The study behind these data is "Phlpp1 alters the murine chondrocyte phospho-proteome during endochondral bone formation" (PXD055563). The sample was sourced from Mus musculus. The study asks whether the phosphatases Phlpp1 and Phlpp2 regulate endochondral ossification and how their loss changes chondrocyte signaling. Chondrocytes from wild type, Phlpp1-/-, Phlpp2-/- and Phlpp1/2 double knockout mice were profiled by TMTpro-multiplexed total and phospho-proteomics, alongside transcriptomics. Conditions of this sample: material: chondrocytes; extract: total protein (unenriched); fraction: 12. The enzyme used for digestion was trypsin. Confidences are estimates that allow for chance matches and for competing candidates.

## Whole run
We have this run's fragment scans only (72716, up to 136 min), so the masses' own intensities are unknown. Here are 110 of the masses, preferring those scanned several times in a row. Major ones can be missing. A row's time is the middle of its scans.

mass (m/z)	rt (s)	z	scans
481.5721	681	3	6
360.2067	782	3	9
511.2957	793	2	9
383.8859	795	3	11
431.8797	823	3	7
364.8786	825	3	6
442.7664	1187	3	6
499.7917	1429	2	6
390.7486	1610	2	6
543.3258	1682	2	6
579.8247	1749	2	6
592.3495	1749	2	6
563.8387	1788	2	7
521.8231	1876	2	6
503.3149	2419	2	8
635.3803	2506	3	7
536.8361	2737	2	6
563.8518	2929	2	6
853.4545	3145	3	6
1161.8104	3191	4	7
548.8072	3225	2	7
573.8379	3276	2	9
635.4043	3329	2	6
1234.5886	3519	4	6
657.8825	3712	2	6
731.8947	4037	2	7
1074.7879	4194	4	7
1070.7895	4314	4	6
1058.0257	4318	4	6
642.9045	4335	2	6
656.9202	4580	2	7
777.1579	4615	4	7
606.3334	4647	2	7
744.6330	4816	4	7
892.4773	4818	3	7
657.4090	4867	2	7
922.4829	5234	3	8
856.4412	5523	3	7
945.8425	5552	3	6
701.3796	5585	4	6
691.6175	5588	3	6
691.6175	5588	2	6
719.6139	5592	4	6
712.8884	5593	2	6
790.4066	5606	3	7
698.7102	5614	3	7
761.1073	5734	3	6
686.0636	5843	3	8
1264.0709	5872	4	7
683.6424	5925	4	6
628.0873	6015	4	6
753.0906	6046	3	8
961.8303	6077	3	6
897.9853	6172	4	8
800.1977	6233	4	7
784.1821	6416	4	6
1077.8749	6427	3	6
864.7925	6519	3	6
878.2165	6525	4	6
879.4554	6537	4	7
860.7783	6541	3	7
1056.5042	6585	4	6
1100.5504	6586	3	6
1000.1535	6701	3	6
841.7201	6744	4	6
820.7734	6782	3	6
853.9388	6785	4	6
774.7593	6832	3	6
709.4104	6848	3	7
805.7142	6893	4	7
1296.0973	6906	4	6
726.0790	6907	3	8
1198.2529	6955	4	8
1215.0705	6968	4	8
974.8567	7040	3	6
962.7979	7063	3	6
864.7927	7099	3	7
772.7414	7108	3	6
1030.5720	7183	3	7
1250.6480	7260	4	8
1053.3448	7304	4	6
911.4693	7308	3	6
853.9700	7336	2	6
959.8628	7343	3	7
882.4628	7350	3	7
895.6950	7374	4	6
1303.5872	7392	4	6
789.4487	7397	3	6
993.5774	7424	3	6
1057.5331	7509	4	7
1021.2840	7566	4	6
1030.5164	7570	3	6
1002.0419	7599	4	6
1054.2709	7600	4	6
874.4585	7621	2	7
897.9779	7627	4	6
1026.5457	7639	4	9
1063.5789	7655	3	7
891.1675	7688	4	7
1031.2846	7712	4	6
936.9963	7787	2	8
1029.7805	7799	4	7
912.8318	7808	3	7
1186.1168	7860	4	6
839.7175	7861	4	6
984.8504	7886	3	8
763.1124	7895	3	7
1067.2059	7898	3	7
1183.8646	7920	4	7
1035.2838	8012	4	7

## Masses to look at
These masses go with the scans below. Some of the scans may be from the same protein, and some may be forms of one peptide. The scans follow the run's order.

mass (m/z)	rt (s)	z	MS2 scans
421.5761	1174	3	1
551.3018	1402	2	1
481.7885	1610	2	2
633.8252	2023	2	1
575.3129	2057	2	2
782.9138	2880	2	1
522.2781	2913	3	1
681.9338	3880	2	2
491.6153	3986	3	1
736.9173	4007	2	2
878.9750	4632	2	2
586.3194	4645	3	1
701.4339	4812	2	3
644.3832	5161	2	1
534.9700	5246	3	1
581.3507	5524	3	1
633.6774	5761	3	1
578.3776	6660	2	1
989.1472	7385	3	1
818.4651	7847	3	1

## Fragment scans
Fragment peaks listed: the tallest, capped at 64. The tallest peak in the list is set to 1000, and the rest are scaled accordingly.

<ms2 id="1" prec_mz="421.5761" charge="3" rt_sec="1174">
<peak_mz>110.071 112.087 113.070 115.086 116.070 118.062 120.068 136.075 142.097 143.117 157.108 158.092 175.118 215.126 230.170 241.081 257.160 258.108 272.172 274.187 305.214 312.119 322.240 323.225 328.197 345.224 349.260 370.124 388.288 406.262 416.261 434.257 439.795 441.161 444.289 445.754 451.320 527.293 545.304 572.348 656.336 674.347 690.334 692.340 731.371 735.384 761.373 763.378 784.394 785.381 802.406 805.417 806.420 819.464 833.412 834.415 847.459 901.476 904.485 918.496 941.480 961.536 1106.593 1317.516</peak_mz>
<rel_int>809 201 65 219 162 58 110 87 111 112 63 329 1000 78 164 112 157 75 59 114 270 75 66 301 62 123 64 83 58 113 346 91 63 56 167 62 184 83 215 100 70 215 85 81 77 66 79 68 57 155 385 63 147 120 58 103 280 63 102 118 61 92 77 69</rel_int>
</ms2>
Interpreted peaks:
m/z 175.118: y1 +R
m/z 274.187: y2 +V
m/z 345.224: y3 +A
m/z 416.261: y4 +A
m/z 545.304: y5 +E
m/z 674.347: y6 +E
m/z 802.406: y7 +Q
m/z 847.459: b4
m/z 918.496: b5 +A
m/z 157.108: y1-H2O
m/z 158.092: y1-NH3
m/z 257.160: y2-NH3
m/z 328.197: y3-NH3
m/z 527.293: y5-H2O
m/z 656.336: y6-H2O
m/z 784.394: y7-H2O
m/z 785.381: y7-NH3
m/z 572.348: b2-NH3
m/z 901.476: b5-NH3
m/z 819.464: a4
m/z 258.108: internal QE
m/z 112.087: R-NH3 immonium
m/z 305.214: cleaved tag
Top hit: (+304.21)-RQEEAAVR 99%
Protein: Phostensin (Ppp1r18, Q8BQ30)

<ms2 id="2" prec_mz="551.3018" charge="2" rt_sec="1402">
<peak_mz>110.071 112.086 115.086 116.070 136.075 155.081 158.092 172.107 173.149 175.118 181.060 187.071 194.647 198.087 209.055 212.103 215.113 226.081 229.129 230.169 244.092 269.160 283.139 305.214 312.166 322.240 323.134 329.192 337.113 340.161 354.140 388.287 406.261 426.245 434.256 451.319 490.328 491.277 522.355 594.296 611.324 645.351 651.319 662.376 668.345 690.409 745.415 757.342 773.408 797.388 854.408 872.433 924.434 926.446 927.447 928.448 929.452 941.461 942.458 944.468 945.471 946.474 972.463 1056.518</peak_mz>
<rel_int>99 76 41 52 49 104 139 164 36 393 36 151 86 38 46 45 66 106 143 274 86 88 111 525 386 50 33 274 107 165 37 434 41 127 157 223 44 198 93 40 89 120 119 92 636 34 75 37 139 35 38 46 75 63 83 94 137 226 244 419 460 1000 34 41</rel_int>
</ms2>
Interpreted peaks:
m/z 175.118: y1 +R
m/z 329.192: y3 +PG
m/z 229.129: y4 2+ +Q
m/z 611.324: y6 +PG
m/z 668.345: y7 +G
m/z 434.256: b1 +(+304.21)-E
m/z 491.277: b2 +G
m/z 645.351: b4 +PG
m/z 773.408: b5 +Q
m/z 158.092: y1-NH3
m/z 215.113: y2-NH3
m/z 312.166: y3-NH3
m/z 594.296: y6-NH3
m/z 651.319: y7-NH3
m/z 406.261: a1
m/z 745.415: a5
m/z 212.103: internal GPG
m/z 283.139: internal PGQ
m/z 340.161: internal GPGQ
m/z 112.086: R-NH3 immonium
m/z 305.214: cleaved tag
Top hit: (+304.21)-EGPGQPGR 98%
Protein: PHD and RING finger domain-containing protein 1 (Phrf1, A6H619)

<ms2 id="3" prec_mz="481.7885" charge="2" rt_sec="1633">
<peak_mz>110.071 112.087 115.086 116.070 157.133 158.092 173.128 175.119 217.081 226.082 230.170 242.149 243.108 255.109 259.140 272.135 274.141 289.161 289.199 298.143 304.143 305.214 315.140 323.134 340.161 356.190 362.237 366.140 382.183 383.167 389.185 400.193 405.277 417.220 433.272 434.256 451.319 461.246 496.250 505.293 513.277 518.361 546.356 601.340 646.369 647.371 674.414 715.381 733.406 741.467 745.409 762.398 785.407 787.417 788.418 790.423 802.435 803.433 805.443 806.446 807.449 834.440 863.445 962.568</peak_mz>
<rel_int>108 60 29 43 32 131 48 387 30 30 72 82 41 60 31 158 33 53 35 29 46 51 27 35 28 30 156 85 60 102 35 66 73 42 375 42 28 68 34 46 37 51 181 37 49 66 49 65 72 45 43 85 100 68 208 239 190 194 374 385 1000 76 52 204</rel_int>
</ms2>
Interpreted peaks: none
Top hit: no confident match

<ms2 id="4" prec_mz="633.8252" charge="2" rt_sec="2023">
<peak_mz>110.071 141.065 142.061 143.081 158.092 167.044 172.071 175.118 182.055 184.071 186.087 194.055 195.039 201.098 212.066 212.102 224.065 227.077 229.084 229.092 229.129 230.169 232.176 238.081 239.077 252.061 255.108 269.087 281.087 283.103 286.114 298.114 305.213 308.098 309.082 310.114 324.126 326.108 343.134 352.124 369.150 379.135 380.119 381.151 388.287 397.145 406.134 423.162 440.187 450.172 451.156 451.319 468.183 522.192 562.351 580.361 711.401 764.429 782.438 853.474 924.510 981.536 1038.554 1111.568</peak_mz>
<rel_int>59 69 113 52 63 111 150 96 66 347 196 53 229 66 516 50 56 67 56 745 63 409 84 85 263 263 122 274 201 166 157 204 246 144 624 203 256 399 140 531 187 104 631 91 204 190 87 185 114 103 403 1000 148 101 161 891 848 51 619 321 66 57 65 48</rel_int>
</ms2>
Interpreted peaks:
m/z 451.319: y1 +K(+304.21)
m/z 580.361: y2 +E
m/z 711.401: y3 +M
m/z 782.438: y4 +A
m/z 853.474: y5 +A
m/z 924.510: y6 +A
m/z 981.536: y7 +G
m/z 1038.554: y8 +G
m/z 229.092: b2 +NN
m/z 286.114: b3 +G
m/z 343.134: b4 +G
m/z 562.351: y2-H2O
m/z 764.429: y4-H2O
m/z 212.066: b2-NH3
m/z 269.087: b3-NH3
m/z 326.108: b4-NH3
m/z 397.145: b5-NH3
m/z 468.183: b6-NH3
m/z 201.098: a2
m/z 143.081: internal AA
m/z 172.071: internal NG
m/z 186.087: internal GGA
m/z 305.213: cleaved tag
Top hit: NNGGAAAMEK(+304.21) 99%
Protein: Phosphoserine aminotransferase (Psat1, Q99K85)

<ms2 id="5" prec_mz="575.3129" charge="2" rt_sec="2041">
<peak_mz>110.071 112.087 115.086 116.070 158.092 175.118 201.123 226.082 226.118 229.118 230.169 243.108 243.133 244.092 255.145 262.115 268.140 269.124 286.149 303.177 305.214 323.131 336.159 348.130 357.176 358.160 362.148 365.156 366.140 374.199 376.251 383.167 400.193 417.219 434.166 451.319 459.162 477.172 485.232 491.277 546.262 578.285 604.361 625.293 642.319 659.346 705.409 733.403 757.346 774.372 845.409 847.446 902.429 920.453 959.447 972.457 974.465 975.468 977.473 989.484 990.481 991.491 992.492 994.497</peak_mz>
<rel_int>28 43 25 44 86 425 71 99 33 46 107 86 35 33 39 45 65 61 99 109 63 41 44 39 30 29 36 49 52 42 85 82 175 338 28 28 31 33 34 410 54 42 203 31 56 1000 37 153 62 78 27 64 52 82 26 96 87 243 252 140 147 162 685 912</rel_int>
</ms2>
Interpreted peaks:
m/z 175.118: y1 +R
m/z 303.177: y2 +Q
m/z 417.219: y3 +N
m/z 546.262: y4 +E
m/z 659.346: y5 +L
m/z 774.372: y6 +D
m/z 376.251: b1 +(+304.21)-A
m/z 491.277: b2 +D
m/z 604.361: b3 +L
m/z 733.403: b4 +E
m/z 847.446: b5 +N
m/z 158.092: y1-NH3
m/z 286.149: y2-NH3
m/z 400.193: y3-NH3
m/z 642.319: y5-NH3
m/z 757.346: y6-NH3
m/z 705.409: a4
m/z 201.123: internal DL-CO
m/z 226.082: internal EN-H2O
m/z 229.118: internal DL
m/z 243.108: internal NQ
m/z 243.133: internal LE
m/z 244.092: internal EN
m/z 357.176: internal LEN
m/z 358.160: internal DLE
m/z 485.232: internal LENQ
m/z 112.087: R-NH3 immonium
m/z 305.214: cleaved tag
Top hit: (+304.21)-ADLENQR 99%
Protein: Ras-related protein R-Ras (Rras, P10833)

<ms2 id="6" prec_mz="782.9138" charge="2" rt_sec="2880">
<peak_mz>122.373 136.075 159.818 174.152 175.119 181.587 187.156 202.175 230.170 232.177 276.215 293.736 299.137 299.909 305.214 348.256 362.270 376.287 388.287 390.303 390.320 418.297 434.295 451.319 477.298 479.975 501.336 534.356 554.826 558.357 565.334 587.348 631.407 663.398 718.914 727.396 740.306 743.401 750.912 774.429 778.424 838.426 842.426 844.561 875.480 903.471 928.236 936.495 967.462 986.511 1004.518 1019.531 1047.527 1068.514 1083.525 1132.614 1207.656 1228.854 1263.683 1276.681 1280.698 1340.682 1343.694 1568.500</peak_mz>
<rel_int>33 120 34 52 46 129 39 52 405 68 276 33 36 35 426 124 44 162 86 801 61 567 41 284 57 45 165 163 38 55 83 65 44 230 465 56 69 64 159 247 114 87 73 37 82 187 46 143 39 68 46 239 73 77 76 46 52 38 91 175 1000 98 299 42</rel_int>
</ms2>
Interpreted peaks:
m/z 451.319: y1 +K(+304.21)
m/z 727.396: y3 +EM(+15.99)
m/z 842.426: y4 +D
m/z 418.297: b1 +(+304.21)-I
m/z 565.334: b2 +M(+15.99)
m/z 838.426: b5 +GTD
m/z 967.462: b6 +E
m/z 434.295: y1-NH3
m/z 534.356: y2-CH4SO
m/z 663.398: y3-CH4SO
m/z 778.424: y4-CH4SO
m/z 936.495: y6-CH4SO
m/z 1083.525: y7-CH4SO
m/z 501.336: b2-CH4SO
m/z 558.357: b3-CH4SO
m/z 774.429: b5-CH4SO
m/z 903.471: b6-CH4SO
m/z 390.303: a1
m/z 750.912: precursor-CH4SO 2+
m/z 305.214: cleaved tag
Top hit: (+304.21)-IM(+15.99)GTDEM(+15.99)K(+304.21) 99%
Protein: Annexin A8 (Anxa8, O35640)

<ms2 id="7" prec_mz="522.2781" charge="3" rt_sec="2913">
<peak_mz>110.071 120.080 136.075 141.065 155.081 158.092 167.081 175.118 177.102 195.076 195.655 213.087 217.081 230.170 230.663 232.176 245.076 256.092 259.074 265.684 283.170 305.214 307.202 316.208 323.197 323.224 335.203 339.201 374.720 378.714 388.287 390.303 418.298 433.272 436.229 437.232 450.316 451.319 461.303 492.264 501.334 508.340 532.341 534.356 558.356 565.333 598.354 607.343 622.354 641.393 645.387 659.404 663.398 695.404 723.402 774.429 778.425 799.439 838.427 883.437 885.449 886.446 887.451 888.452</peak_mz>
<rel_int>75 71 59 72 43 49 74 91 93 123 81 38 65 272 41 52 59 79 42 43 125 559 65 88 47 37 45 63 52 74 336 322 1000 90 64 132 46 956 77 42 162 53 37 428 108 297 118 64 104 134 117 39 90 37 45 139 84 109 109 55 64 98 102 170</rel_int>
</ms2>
Same neutral mass as scan 6, at another charge. Recurring here: scan 6's b1, b2, b5 and y1.
Interpreted peaks:
m/z 451.319: y1 +K(+304.21)
m/z 598.354: y2 +M(+15.99)
m/z 418.298: b1 +(+304.21)-I
m/z 565.333: b2 +M(+15.99)
m/z 622.354: b3 +G
m/z 723.402: b4 +T
m/z 838.427: b5 +D
m/z 534.356: y2-CH4SO
m/z 663.398: y3-CH4SO
m/z 778.425: y4-CH4SO
m/z 501.334: b2-CH4SO
m/z 558.356: b3-CH4SO
m/z 659.404: b4-CH4SO
m/z 774.429: b5-CH4SO
m/z 390.303: a1
m/z 695.404: a4
m/z 305.214: cleaved tag
Top hit: (+304.21)-IM(+15.99)GTDEM(+15.99)K(+304.21) 99%
Protein: Annexin A8 (Anxa8, O35640)

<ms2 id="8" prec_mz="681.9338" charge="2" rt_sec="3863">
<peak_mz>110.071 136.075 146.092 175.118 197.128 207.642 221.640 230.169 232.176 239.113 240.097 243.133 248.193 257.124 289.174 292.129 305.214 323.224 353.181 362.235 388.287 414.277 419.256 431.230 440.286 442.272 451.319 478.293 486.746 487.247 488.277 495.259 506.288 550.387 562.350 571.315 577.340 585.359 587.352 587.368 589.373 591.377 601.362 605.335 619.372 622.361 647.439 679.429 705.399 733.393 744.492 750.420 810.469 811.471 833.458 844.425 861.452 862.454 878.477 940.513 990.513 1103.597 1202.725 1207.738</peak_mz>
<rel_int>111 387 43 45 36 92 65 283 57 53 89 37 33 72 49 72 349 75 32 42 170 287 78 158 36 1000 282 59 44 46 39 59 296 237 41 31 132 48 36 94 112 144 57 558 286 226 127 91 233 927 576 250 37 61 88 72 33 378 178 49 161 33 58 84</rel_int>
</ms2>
Interpreted peaks:
m/z 451.319: y1 +K(+304.21)
m/z 550.387: y2 +V
m/z 647.439: y3 +P
m/z 744.492: y4 +P
m/z 362.235: b1 +(+304.21)-G
m/z 419.256: b2 +G
m/z 506.288: b3 +S
m/z 619.372: b4 +L
m/z 488.277: b3-H2O
m/z 601.362: b4-H2O
m/z 478.293: a3
m/z 591.377: a4
m/z 305.214: cleaved tag
Top hit: (+304.21)-GGSLPPVK(+304.21) 99%
Protein: Metastasis-associated protein MTA1 (Mta1, Q8K4B0)
Likely co-fragmented peptide: (+304.21)-HYQQQIEMEK(+304.21)V, charge 3, m/z 681.04; its peaks: b2 605.335, y3 679.429, b3 733.393, y4 810.469, b4 861.452

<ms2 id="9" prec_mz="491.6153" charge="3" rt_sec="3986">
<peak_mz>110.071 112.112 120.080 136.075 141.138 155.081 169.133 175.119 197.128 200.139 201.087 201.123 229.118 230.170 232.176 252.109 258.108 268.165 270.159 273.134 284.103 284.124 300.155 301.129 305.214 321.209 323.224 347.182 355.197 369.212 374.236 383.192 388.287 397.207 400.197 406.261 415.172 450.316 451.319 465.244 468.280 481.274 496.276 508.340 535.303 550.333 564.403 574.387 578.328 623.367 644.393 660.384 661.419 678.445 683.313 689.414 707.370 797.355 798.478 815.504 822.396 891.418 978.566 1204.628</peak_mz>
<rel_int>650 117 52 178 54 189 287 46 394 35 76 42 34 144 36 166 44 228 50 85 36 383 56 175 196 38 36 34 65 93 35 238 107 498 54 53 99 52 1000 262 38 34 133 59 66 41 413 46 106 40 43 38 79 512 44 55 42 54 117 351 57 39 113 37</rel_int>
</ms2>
Interpreted peaks:
m/z 451.319: y1 +K(+304.21)
m/z 564.403: y2 +I
m/z 465.244: b1 +(+304.21)-C(+57.02)
m/z 578.328: b2 +I
m/z 707.370: b3 +E
m/z 822.396: b4 +D
m/z 891.418: b5-H2O
m/z 550.333: a2
m/z 305.214: cleaved tag
Top hit: (+304.21)-C(+57.02)IEDSIK(+304.21) 99%
Protein: Annexin A8 (Anxa8, O35640)

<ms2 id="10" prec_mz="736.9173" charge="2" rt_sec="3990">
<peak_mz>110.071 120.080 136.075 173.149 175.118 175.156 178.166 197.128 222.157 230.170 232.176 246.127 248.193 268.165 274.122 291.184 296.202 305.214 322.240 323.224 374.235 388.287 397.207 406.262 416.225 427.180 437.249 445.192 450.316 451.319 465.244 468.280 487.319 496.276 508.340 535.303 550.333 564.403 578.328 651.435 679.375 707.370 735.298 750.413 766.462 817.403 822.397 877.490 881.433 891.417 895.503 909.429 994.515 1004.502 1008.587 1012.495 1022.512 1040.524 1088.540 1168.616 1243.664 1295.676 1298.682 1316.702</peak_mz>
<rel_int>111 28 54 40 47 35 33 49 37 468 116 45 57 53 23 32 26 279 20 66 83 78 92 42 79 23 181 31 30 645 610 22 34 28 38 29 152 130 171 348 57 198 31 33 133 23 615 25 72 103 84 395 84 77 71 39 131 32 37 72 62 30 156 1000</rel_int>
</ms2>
Same neutral mass as scan 9, in a different charge state and at about the same time. Shared peaks include that scan's b1, b2, b3, b4, y1 and y2.
Interpreted peaks:
m/z 451.319: y1 +K(+304.21)
m/z 564.403: y2 +I
m/z 651.435: y3 +S
m/z 766.462: y4 +D
m/z 895.503: y5 +E
m/z 1008.587: y6 +I
m/z 465.244: b1 +(+304.21)-C(+57.02)
m/z 578.328: b2 +I
m/z 707.370: b3 +E
m/z 822.397: b4 +D
m/z 909.429: b5 +S
m/z 1022.512: b6 +I
m/z 877.490: y5-H2O
m/z 891.417: b5-H2O
m/z 1004.502: b6-H2O
m/z 437.249: a1
m/z 550.333: a2
m/z 679.375: a3
m/z 881.433: a5
m/z 994.515: a6
m/z 445.192: internal IEDS
m/z 305.214: cleaved tag
Top hit: (+304.21)-C(+57.02)IEDSIK(+304.21) 99%
Protein: Annexin A8 (Anxa8, O35640)

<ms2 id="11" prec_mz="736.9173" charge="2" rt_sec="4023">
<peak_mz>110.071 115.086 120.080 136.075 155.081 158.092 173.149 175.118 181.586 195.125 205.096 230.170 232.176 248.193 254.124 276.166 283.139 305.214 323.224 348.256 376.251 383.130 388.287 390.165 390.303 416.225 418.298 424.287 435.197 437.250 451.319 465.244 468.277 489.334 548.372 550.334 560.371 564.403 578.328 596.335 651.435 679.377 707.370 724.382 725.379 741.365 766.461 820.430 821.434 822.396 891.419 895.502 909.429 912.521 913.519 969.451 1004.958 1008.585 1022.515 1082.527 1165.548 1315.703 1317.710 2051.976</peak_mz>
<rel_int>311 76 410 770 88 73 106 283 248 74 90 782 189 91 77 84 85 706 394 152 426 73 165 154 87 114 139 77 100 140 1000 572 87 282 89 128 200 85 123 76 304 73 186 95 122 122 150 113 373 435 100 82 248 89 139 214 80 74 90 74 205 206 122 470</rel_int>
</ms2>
Same precursor as scan 10. The peaks in common include that scan's b5, b6, y1, y2, y3, y4, y5 and y6.
Interpreted peaks:
m/z 451.319: y1 +K(+304.21)
m/z 564.403: y2 +I
m/z 651.435: y3 +S
m/z 766.461: y4 +D
m/z 895.502: y5 +E
m/z 1008.585: y6 +I
m/z 465.244: b1 +(+304.21)-C(+57.02)
m/z 578.328: b2 +I
m/z 707.370: b3 +E
m/z 822.396: b4 +D
m/z 909.429: b5 +S
m/z 1022.515: b6 +I
m/z 891.419: b5-H2O
m/z 437.250: a1
m/z 550.334: a2
m/z 679.377: a3
m/z 305.214: cleaved tag
Top hit: (+304.21)-C(+57.02)IEDSIK(+304.21) 99%
Protein: Annexin A8 (Anxa8, O35640)

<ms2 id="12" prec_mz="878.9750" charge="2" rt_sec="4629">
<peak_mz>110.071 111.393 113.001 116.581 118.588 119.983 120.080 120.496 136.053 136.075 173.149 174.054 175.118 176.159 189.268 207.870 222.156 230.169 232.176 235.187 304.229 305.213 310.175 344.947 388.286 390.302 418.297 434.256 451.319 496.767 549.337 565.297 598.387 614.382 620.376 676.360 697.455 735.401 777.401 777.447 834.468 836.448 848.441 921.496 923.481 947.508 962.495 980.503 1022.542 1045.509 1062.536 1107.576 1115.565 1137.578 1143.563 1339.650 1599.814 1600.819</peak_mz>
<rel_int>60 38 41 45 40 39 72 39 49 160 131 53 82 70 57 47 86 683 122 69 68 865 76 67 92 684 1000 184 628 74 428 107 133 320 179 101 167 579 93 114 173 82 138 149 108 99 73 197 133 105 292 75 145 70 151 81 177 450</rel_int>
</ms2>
Interpreted peaks:
m/z 451.319: y1 +K(+304.21)
m/z 614.382: y2 +Y
m/z 777.447: y3 +Y
m/z 834.468: y4 +G
m/z 921.496: y5 +S
m/z 1022.542: y6 +T
m/z 1137.578: y7 +D
m/z 1339.650: y9 +MA
m/z 418.297: b1 +(+304.21)-I
m/z 549.337: b2 +M
m/z 620.376: b3 +A
m/z 735.401: b4 +D
m/z 836.448: b5 +T
m/z 923.481: b6 +S
m/z 980.503: b7 +G
m/z 1143.563: b8 +Y
m/z 962.495: b7-H2O
m/z 390.302: a1
m/z 1115.565: a8
m/z 136.075: Y immonium
m/z 305.213: cleaved tag
Top hit: (+304.21)-IMADTSGYYK(+304.21) 99%
Protein: Annexin A8 (Anxa8, O35640)

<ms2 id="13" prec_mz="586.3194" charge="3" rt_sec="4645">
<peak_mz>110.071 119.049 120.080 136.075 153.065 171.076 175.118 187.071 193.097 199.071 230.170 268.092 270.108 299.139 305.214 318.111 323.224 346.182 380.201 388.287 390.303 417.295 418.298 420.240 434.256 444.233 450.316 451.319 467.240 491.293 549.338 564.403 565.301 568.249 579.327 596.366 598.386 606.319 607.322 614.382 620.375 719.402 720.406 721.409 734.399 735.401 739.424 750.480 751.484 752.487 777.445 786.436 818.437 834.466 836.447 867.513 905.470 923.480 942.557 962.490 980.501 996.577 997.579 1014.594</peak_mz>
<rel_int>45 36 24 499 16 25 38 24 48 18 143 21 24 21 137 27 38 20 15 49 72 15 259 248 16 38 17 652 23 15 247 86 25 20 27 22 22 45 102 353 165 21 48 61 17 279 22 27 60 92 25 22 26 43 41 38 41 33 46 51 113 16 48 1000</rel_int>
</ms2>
The same neutral mass as scan 12, in a different charge state and at about the same time. Shared peaks include that scan's b4, b5, b6, b7, y1, y2, y3 and y4.
Interpreted peaks:
m/z 451.319: y1 +K(+304.21)
m/z 614.382: y2 +Y
m/z 777.445: y3 +Y
m/z 834.466: y4 +G
m/z 418.298: b1 +(+304.21)-I
m/z 549.338: b2 +M
m/z 620.375: b3 +A
m/z 735.401: b4 +D
m/z 836.447: b5 +T
m/z 923.480: b6 +S
m/z 980.501: b7 +G
m/z 818.437: b5-H2O
m/z 905.470: b6-H2O
m/z 962.490: b7-H2O
m/z 390.303: a1
m/z 187.071: internal AD
m/z 318.111: internal MAD
m/z 136.075: Y immonium
m/z 305.214: cleaved tag
Top hit: (+304.21)-IMADTSGYYK(+304.21) 99%
Protein: Annexin A8 (Anxa8, O35640)

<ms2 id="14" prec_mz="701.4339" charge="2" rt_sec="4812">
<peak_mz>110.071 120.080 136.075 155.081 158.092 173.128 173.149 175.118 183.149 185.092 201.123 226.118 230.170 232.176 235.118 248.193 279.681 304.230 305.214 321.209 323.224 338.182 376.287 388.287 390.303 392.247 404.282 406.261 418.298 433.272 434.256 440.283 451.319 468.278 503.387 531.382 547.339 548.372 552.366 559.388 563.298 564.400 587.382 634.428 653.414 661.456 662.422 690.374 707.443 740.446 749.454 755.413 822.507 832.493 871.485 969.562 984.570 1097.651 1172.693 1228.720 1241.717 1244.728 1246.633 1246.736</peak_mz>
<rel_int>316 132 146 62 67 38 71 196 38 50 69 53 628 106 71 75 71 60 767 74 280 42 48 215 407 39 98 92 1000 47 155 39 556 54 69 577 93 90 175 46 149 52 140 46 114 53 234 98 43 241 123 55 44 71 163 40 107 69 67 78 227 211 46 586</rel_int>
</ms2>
Interpreted peaks:
m/z 451.319: y1 +K(+304.21)
m/z 552.366: y2 +T
m/z 653.414: y3 +T
m/z 740.446: y4 +S
m/z 871.485: y5 +M
m/z 984.570: y6 +L
m/z 418.298: b1 +(+304.21)-L
m/z 531.382: b2 +L
m/z 662.422: b3 +M
m/z 749.454: b4 +S
m/z 832.493: b5-H2O
m/z 390.303: a1
m/z 503.387: a2
m/z 634.428: a3
m/z 305.214: cleaved tag
Top hit: (+304.21)-LLMSTTK(+304.21) 99%
Protein: Exosome complex component RRP46 (Exosc5, Q9CRA8)

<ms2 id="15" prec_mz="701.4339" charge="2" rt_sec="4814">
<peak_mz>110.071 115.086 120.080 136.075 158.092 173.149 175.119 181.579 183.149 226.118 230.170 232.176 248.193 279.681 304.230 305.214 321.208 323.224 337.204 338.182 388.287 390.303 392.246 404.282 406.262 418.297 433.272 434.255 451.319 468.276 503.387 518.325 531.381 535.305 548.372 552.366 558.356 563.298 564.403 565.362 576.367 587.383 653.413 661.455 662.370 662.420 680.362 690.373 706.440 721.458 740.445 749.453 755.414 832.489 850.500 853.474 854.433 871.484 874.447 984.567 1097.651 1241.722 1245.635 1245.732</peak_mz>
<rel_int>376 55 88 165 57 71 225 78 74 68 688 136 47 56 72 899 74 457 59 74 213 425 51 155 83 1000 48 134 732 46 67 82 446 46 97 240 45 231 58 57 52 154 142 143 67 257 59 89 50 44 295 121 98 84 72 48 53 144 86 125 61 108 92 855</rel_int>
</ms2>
The same precursor as scan 14 and at about the same time. Recurring here: scan 14's b3, b4, y1, y2, y3, y4, y5 and y6.
Interpreted peaks:
m/z 451.319: y1 +K(+304.21)
m/z 552.366: y2 +T
m/z 653.413: y3 +T
m/z 740.445: y4 +S
m/z 871.484: y5 +M
m/z 984.567: y6 +L
m/z 418.297: b1 +(+304.21)-L
m/z 531.381: b2 +L
m/z 662.420: b3 +M
m/z 749.453: b4 +S
m/z 850.500: b5 +T
m/z 853.474: y5-H2O
m/z 832.489: b5-H2O
m/z 390.303: a1
m/z 503.387: a2
m/z 721.458: a4
m/z 305.214: cleaved tag
Top hit: (+304.21)-LLMSTTK(+304.21) 99%
Protein: Exosome complex component RRP46 (Exosc5, Q9CRA8)

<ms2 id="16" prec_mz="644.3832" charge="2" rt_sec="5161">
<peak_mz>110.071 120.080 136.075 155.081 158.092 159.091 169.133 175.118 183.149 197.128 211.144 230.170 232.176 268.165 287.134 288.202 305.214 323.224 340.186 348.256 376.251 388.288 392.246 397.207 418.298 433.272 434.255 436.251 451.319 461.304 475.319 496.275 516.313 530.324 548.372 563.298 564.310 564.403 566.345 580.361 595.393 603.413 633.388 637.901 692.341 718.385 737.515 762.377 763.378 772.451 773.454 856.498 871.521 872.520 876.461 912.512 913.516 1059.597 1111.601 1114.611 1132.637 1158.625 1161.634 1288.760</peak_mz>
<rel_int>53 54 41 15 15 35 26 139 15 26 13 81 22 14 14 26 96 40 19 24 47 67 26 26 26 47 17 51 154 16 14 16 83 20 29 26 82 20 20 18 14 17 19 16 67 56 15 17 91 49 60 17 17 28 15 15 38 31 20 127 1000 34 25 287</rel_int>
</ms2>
Interpreted peaks:
m/z 175.118: y1 +R
m/z 516.313: y4 +VLE
m/z 912.512: y8
m/z 376.251: b1 +(+304.21)-A
m/z 433.272: b2 +G
m/z 530.324: b3 +P
m/z 772.451: b5 +LE
m/z 871.521: b6 +V
m/z 158.092: y1-NH3
m/z 287.134: y2-NH3
m/z 348.256: a1
m/z 305.214: cleaved tag
Top hit: (+304.21)-AGPLEVLER 90%
Protein: Phostensin (Ppp1r18, Q8BQ30)

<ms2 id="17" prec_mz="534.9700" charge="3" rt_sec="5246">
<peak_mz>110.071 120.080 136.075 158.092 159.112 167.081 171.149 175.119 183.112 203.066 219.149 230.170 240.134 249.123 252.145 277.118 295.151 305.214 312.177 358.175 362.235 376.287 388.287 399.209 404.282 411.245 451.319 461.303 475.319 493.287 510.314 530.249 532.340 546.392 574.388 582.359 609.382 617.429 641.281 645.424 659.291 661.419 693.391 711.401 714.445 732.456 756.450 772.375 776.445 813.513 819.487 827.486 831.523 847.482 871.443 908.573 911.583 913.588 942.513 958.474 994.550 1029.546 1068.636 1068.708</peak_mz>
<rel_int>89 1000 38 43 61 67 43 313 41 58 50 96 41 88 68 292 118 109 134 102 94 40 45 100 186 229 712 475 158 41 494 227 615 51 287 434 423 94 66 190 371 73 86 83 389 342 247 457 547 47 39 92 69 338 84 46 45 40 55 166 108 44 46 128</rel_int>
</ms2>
Interpreted peaks:
m/z 175.119: y1 +R
m/z 312.177: y2 +H
m/z 399.209: y3 +S
m/z 530.249: y4 +M
m/z 659.291: y5 +E
m/z 772.375: y6 +L
m/z 871.443: y7 +V
m/z 958.474: y8 +S
m/z 362.235: b1 +(+304.21)-G
m/z 475.319: b2 +L
m/z 532.340: b3 +G
m/z 645.424: b4 +I
m/z 732.456: b5 +S
m/z 831.523: b6 +V
m/z 158.092: y1-NH3
m/z 295.151: y2-NH3
m/z 641.281: y5-H2O
m/z 714.445: b5-H2O
m/z 813.513: b6-H2O
m/z 617.429: a4
m/z 110.071: H immonium
m/z 305.214: cleaved tag
Top hit: (+304.21)-GLGISVLEMSHR 99%
Protein: Phosphoserine aminotransferase (Psat1, Q99K85)
Likely co-fragmented peptide: (+304.21)-VGLSDAFVVVHR, charge 3, m/z 534.98; its peaks: y3 411.245, b2 461.303, y4 510.314, b3 574.388, y5 609.382, b4 661.419, y6 756.450, b5 776.445, y7 827.486, b6 847.482, y8 942.513, b7 994.550, y9 1029.546

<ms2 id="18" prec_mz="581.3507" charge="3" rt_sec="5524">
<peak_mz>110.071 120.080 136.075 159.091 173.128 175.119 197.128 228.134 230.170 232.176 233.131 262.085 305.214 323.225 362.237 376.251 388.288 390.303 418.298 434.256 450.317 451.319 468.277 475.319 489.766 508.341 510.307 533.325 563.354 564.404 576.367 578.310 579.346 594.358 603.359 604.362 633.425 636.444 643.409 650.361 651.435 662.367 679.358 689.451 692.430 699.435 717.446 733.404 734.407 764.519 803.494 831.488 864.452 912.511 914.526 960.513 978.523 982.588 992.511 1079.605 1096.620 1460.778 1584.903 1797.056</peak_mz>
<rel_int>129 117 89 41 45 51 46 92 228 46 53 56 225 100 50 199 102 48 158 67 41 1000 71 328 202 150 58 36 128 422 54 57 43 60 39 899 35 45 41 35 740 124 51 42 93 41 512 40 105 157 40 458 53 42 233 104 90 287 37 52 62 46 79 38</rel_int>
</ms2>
Interpreted peaks:
m/z 451.319: y1 +K(+304.21)
m/z 564.404: y2 +L
m/z 651.435: y3 +S
m/z 764.519: y4 +I
m/z 376.251: b1 +(+304.21)-A
m/z 475.319: b2 +V
m/z 604.362: b3 +E
m/z 717.446: b4 +L
m/z 831.488: b5 +N
m/z 978.523: b6 +M(+15.99)
m/z 633.425: y3-H2O
m/z 699.435: b4-H2O
m/z 914.526: b6-CH4SO
m/z 960.513: b6-H2O
m/z 576.367: a3
m/z 689.451: a4
m/z 803.494: a5
m/z 228.134: internal LN
m/z 262.085: internal NM(+15.99)
m/z 305.214: cleaved tag
Top hit: (+304.21)-AVELNM(+15.99)ISLK(+304.21) 99%
Protein: Phosphoserine aminotransferase (Psat1, Q99K85)

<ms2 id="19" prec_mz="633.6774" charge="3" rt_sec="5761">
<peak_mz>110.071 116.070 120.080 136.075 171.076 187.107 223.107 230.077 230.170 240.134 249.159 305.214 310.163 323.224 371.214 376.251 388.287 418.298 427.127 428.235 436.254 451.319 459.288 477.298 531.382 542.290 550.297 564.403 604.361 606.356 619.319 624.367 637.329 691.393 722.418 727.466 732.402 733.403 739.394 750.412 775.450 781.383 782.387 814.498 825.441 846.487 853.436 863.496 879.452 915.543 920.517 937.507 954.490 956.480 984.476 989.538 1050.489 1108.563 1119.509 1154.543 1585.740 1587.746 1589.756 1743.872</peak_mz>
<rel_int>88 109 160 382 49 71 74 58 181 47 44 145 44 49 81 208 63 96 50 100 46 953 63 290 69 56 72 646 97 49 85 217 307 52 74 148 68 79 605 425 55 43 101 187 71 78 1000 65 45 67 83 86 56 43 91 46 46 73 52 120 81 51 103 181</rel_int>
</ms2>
Interpreted peaks:
m/z 451.319: y1 +K(+304.21)
m/z 564.403: y2 +L
m/z 727.466: y3 +Y
m/z 814.498: y4 +S
m/z 915.543: y5 +T
m/z 376.251: b1 +(+304.21)-A
m/z 477.298: b2 +T
m/z 624.367: b3 +F
m/z 739.394: b4 +D
m/z 853.436: b5 +N
m/z 984.476: b6 +M
m/z 459.288: b2-H2O
m/z 606.356: b3-H2O
m/z 1154.543: b8-H2O
m/z 825.441: a5
m/z 956.480: a6
m/z 230.077: internal DN
m/z 120.080: F immonium
m/z 136.075: Y immonium
m/z 305.214: cleaved tag
Top hit: (+304.21)-ATFDNMTSYLK(+304.21) 99%
Protein: tRNA (guanine-N(7)-)-methyltransferase non-catalytic subunit WDR4 (Wdr4, Q9EP82)

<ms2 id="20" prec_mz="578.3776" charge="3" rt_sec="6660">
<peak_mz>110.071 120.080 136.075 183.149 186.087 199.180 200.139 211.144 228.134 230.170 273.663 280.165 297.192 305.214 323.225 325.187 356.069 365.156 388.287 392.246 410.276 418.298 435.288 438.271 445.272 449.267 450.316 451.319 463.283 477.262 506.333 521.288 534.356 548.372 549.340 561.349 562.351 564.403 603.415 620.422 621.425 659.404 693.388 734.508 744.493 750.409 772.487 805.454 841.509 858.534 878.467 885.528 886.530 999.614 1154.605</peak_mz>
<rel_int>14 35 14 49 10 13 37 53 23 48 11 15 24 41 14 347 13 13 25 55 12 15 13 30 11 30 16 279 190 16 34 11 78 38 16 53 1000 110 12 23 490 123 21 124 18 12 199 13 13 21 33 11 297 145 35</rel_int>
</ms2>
Interpreted peaks:
m/z 451.319: y1 +K(+304.21)
m/z 564.403: y2 +L
m/z 621.425: y3 +G
m/z 734.508: y4 +I
m/z 392.246: b1 +(+304.21)-S
m/z 463.283: b2 +A
m/z 562.351: b3 +V
m/z 659.404: b4 +P
m/z 772.487: b5 +L
m/z 886.530: b6 +N
m/z 999.614: b7 +L
m/z 603.415: y3-H2O
m/z 445.272: b2-H2O
m/z 435.288: a2
m/z 534.356: a3
m/z 744.493: a5
m/z 858.534: a6
m/z 183.149: internal PL-CO
m/z 200.139: internal LN-CO
m/z 211.144: internal PL
m/z 228.134: internal LN
m/z 325.187: internal PLN
m/z 438.271: internal PLNL
m/z 305.214: cleaved tag
Top hit: (+304.21)-SAVPLNLIGLK(+304.21) 99%
Protein: Phosphoserine aminotransferase (Psat1, Q99K85)

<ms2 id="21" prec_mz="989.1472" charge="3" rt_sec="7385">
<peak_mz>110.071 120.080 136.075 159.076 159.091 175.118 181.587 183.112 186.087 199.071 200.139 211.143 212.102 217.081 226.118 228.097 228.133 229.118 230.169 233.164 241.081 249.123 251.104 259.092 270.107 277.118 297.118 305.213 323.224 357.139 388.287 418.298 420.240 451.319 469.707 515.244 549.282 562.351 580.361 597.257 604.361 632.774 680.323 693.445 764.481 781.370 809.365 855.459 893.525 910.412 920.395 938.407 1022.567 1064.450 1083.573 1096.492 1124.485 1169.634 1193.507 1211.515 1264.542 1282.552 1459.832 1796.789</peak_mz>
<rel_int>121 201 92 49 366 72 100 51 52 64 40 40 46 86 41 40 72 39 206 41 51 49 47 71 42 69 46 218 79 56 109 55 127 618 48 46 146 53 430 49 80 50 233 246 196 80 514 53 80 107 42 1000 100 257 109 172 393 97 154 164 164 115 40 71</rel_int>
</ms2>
Interpreted peaks:
m/z 451.319: y1 +K(+304.21)
m/z 580.361: y2 +E
m/z 693.445: y3 +L
m/z 764.481: y4 +A
m/z 893.525: y5 +E
m/z 1022.567: y6 +E
m/z 1169.634: y7 +F
m/z 420.240: b1 +(+304.21)-D
m/z 549.282: b2 +E
m/z 680.323: b3 +M
m/z 809.365: b4 +E
m/z 938.407: b5 +E
m/z 1124.485: b6 +W
m/z 1211.515: b7 +S
m/z 1282.552: b8 +A
m/z 1796.789: b13
m/z 562.351: y2-H2O
m/z 920.395: b5-H2O
m/z 1193.507: b7-H2O
m/z 1264.542: b8-H2O
m/z 781.370: a4
m/z 910.412: a5
m/z 1096.492: a6
m/z 159.076: internal SA
m/z 186.087: internal AN
m/z 199.071: internal SE-H2O
m/z 200.139: internal NL-CO
m/z 217.081: internal SE
m/z 228.133: internal NL
m/z 241.081: internal EE-H2O
m/z 249.123: internal FE-CO
m/z 259.092: internal EE
m/z 277.118: internal FE
m/z 120.080: F immonium
m/z 159.091: W immonium
m/z 305.213: cleaved tag
Top hit: (+304.21)-DEMEEWSASEANLFEEALEK(+304.21) 99%
Protein: Metastasis-associated protein MTA1 (Mta1, Q8K4B0)

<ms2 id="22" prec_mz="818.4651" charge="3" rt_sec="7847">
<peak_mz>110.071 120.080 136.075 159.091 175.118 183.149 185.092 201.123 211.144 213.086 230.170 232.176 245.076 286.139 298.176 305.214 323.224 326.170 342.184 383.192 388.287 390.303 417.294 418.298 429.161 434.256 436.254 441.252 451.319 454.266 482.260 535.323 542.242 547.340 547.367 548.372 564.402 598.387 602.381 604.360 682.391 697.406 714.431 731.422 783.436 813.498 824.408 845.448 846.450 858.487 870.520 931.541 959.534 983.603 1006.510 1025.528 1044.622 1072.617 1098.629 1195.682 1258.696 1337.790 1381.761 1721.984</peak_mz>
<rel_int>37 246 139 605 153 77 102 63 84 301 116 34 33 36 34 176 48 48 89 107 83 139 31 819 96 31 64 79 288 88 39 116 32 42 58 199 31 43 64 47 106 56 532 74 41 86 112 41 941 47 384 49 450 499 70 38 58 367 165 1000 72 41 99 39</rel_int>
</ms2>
Interpreted peaks:
m/z 175.118: y1 +R
m/z 714.431: y6
m/z 813.498: y7 +V
m/z 870.520: y8 +G
m/z 983.603: y9 +I
m/z 1098.629: y10 +D
m/z 1195.682: y11 +P
m/z 1381.761: y12 +W
m/z 418.298: b1 +(+304.21)-L
m/z 602.381: b3 +PS
m/z 731.422: b4 +E
m/z 846.450: b5 +D
m/z 959.534: b6 +L
m/z 1072.617: b7 +L
m/z 1258.696: b8 +W
m/z 697.406: y6-NH3
m/z 390.303: a1
m/z 931.541: a6
m/z 1044.622: a7
m/z 183.149: internal PI-CO
m/z 185.092: internal PS
m/z 211.144: internal PI
m/z 213.086: internal PD
m/z 245.076: internal ED
m/z 286.139: internal DIG
m/z 326.170: internal PDI
m/z 342.184: internal PIM
m/z 383.192: internal PDIG
m/z 429.161: internal PSED
m/z 441.252: internal VPIM
m/z 482.260: internal PDIGV
m/z 542.242: internal PSEDL
m/z 159.091: W immonium
m/z 305.214: cleaved tag
Top hit: (+304.21)-LPSEDLLWPDIGVPIMVVR 99%
Protein: Exostosin-like 3 (Extl3, Q9WVL6)

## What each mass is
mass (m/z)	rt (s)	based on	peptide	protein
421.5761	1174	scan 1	(+304.21)-RQEEAAVR	Ppp1r18
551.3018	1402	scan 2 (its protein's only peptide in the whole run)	(+304.21)-EGPGQPGR	Phrf1 (rests on one peptide)
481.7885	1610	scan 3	unassigned	-
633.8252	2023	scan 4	NNGGAAAMEK(+304.21)	Psat1
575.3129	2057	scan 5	(+304.21)-ADLENQR	Rras
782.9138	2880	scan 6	(+304.21)-IM(+15.99)GTDEM(+15.99)K(+304.21)	Anxa8
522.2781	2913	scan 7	(+304.21)-IM(+15.99)GTDEM(+15.99)K(+304.21)	Anxa8
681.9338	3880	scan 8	(+304.21)-GGSLPPVK(+304.21)	Mta1
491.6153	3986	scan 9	(+304.21)-C(+57.02)IEDSIK(+304.21)	Anxa8
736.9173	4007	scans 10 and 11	(+304.21)-C(+57.02)IEDSIK(+304.21)	Anxa8
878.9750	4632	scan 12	(+304.21)-IMADTSGYYK(+304.21)	Anxa8
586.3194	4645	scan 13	(+304.21)-IMADTSGYYK(+304.21)	Anxa8
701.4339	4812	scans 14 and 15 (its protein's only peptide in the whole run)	(+304.21)-LLMSTTK(+304.21)	Exosc5 (rests on one peptide)
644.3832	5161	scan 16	(+304.21)-AGPLEVLER	Ppp1r18
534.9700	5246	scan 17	(+304.21)-GLGISVLEMSHR	Psat1
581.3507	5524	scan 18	(+304.21)-AVELNM(+15.99)ISLK(+304.21)	Psat1
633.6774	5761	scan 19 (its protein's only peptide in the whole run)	(+304.21)-ATFDNMTSYLK(+304.21)	Wdr4 (rests on one peptide)
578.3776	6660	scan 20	(+304.21)-SAVPLNLIGLK(+304.21)	Psat1
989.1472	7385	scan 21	(+304.21)-DEMEEWSASEANLFEEALEK(+304.21)	Mta1
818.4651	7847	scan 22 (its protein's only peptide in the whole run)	(+304.21)-LPSEDLLWPDIGVPIMVVR	Extl3 (rests on one peptide)

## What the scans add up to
- Scans 1 and 16: 2 peptides of Phostensin (Ppp1r18, Q8BQ30). These scans cover residues 16-23 and 115-123 of its 594 residues.
- Scans 4, 17, 18 and 20: 4 peptides of Phosphoserine aminotransferase (Psat1, Q99K85). These scans cover residues 34-45, 84-94, 260-269 and 324-333 of its 370 residues.
- Scans 6, 7, 9, 10, 11, 12 and 13: 3 peptides of Annexin A8 (Anxa8, O35640). These scans cover residues 193-200, 227-233 and 307-316 of its 327 residues.
- Scans 8 and 21: 2 peptides of Metastasis-associated protein MTA1 (Mta1, Q8K4B0). These scans cover residues 283-302 and 637-644 of its 715 residues.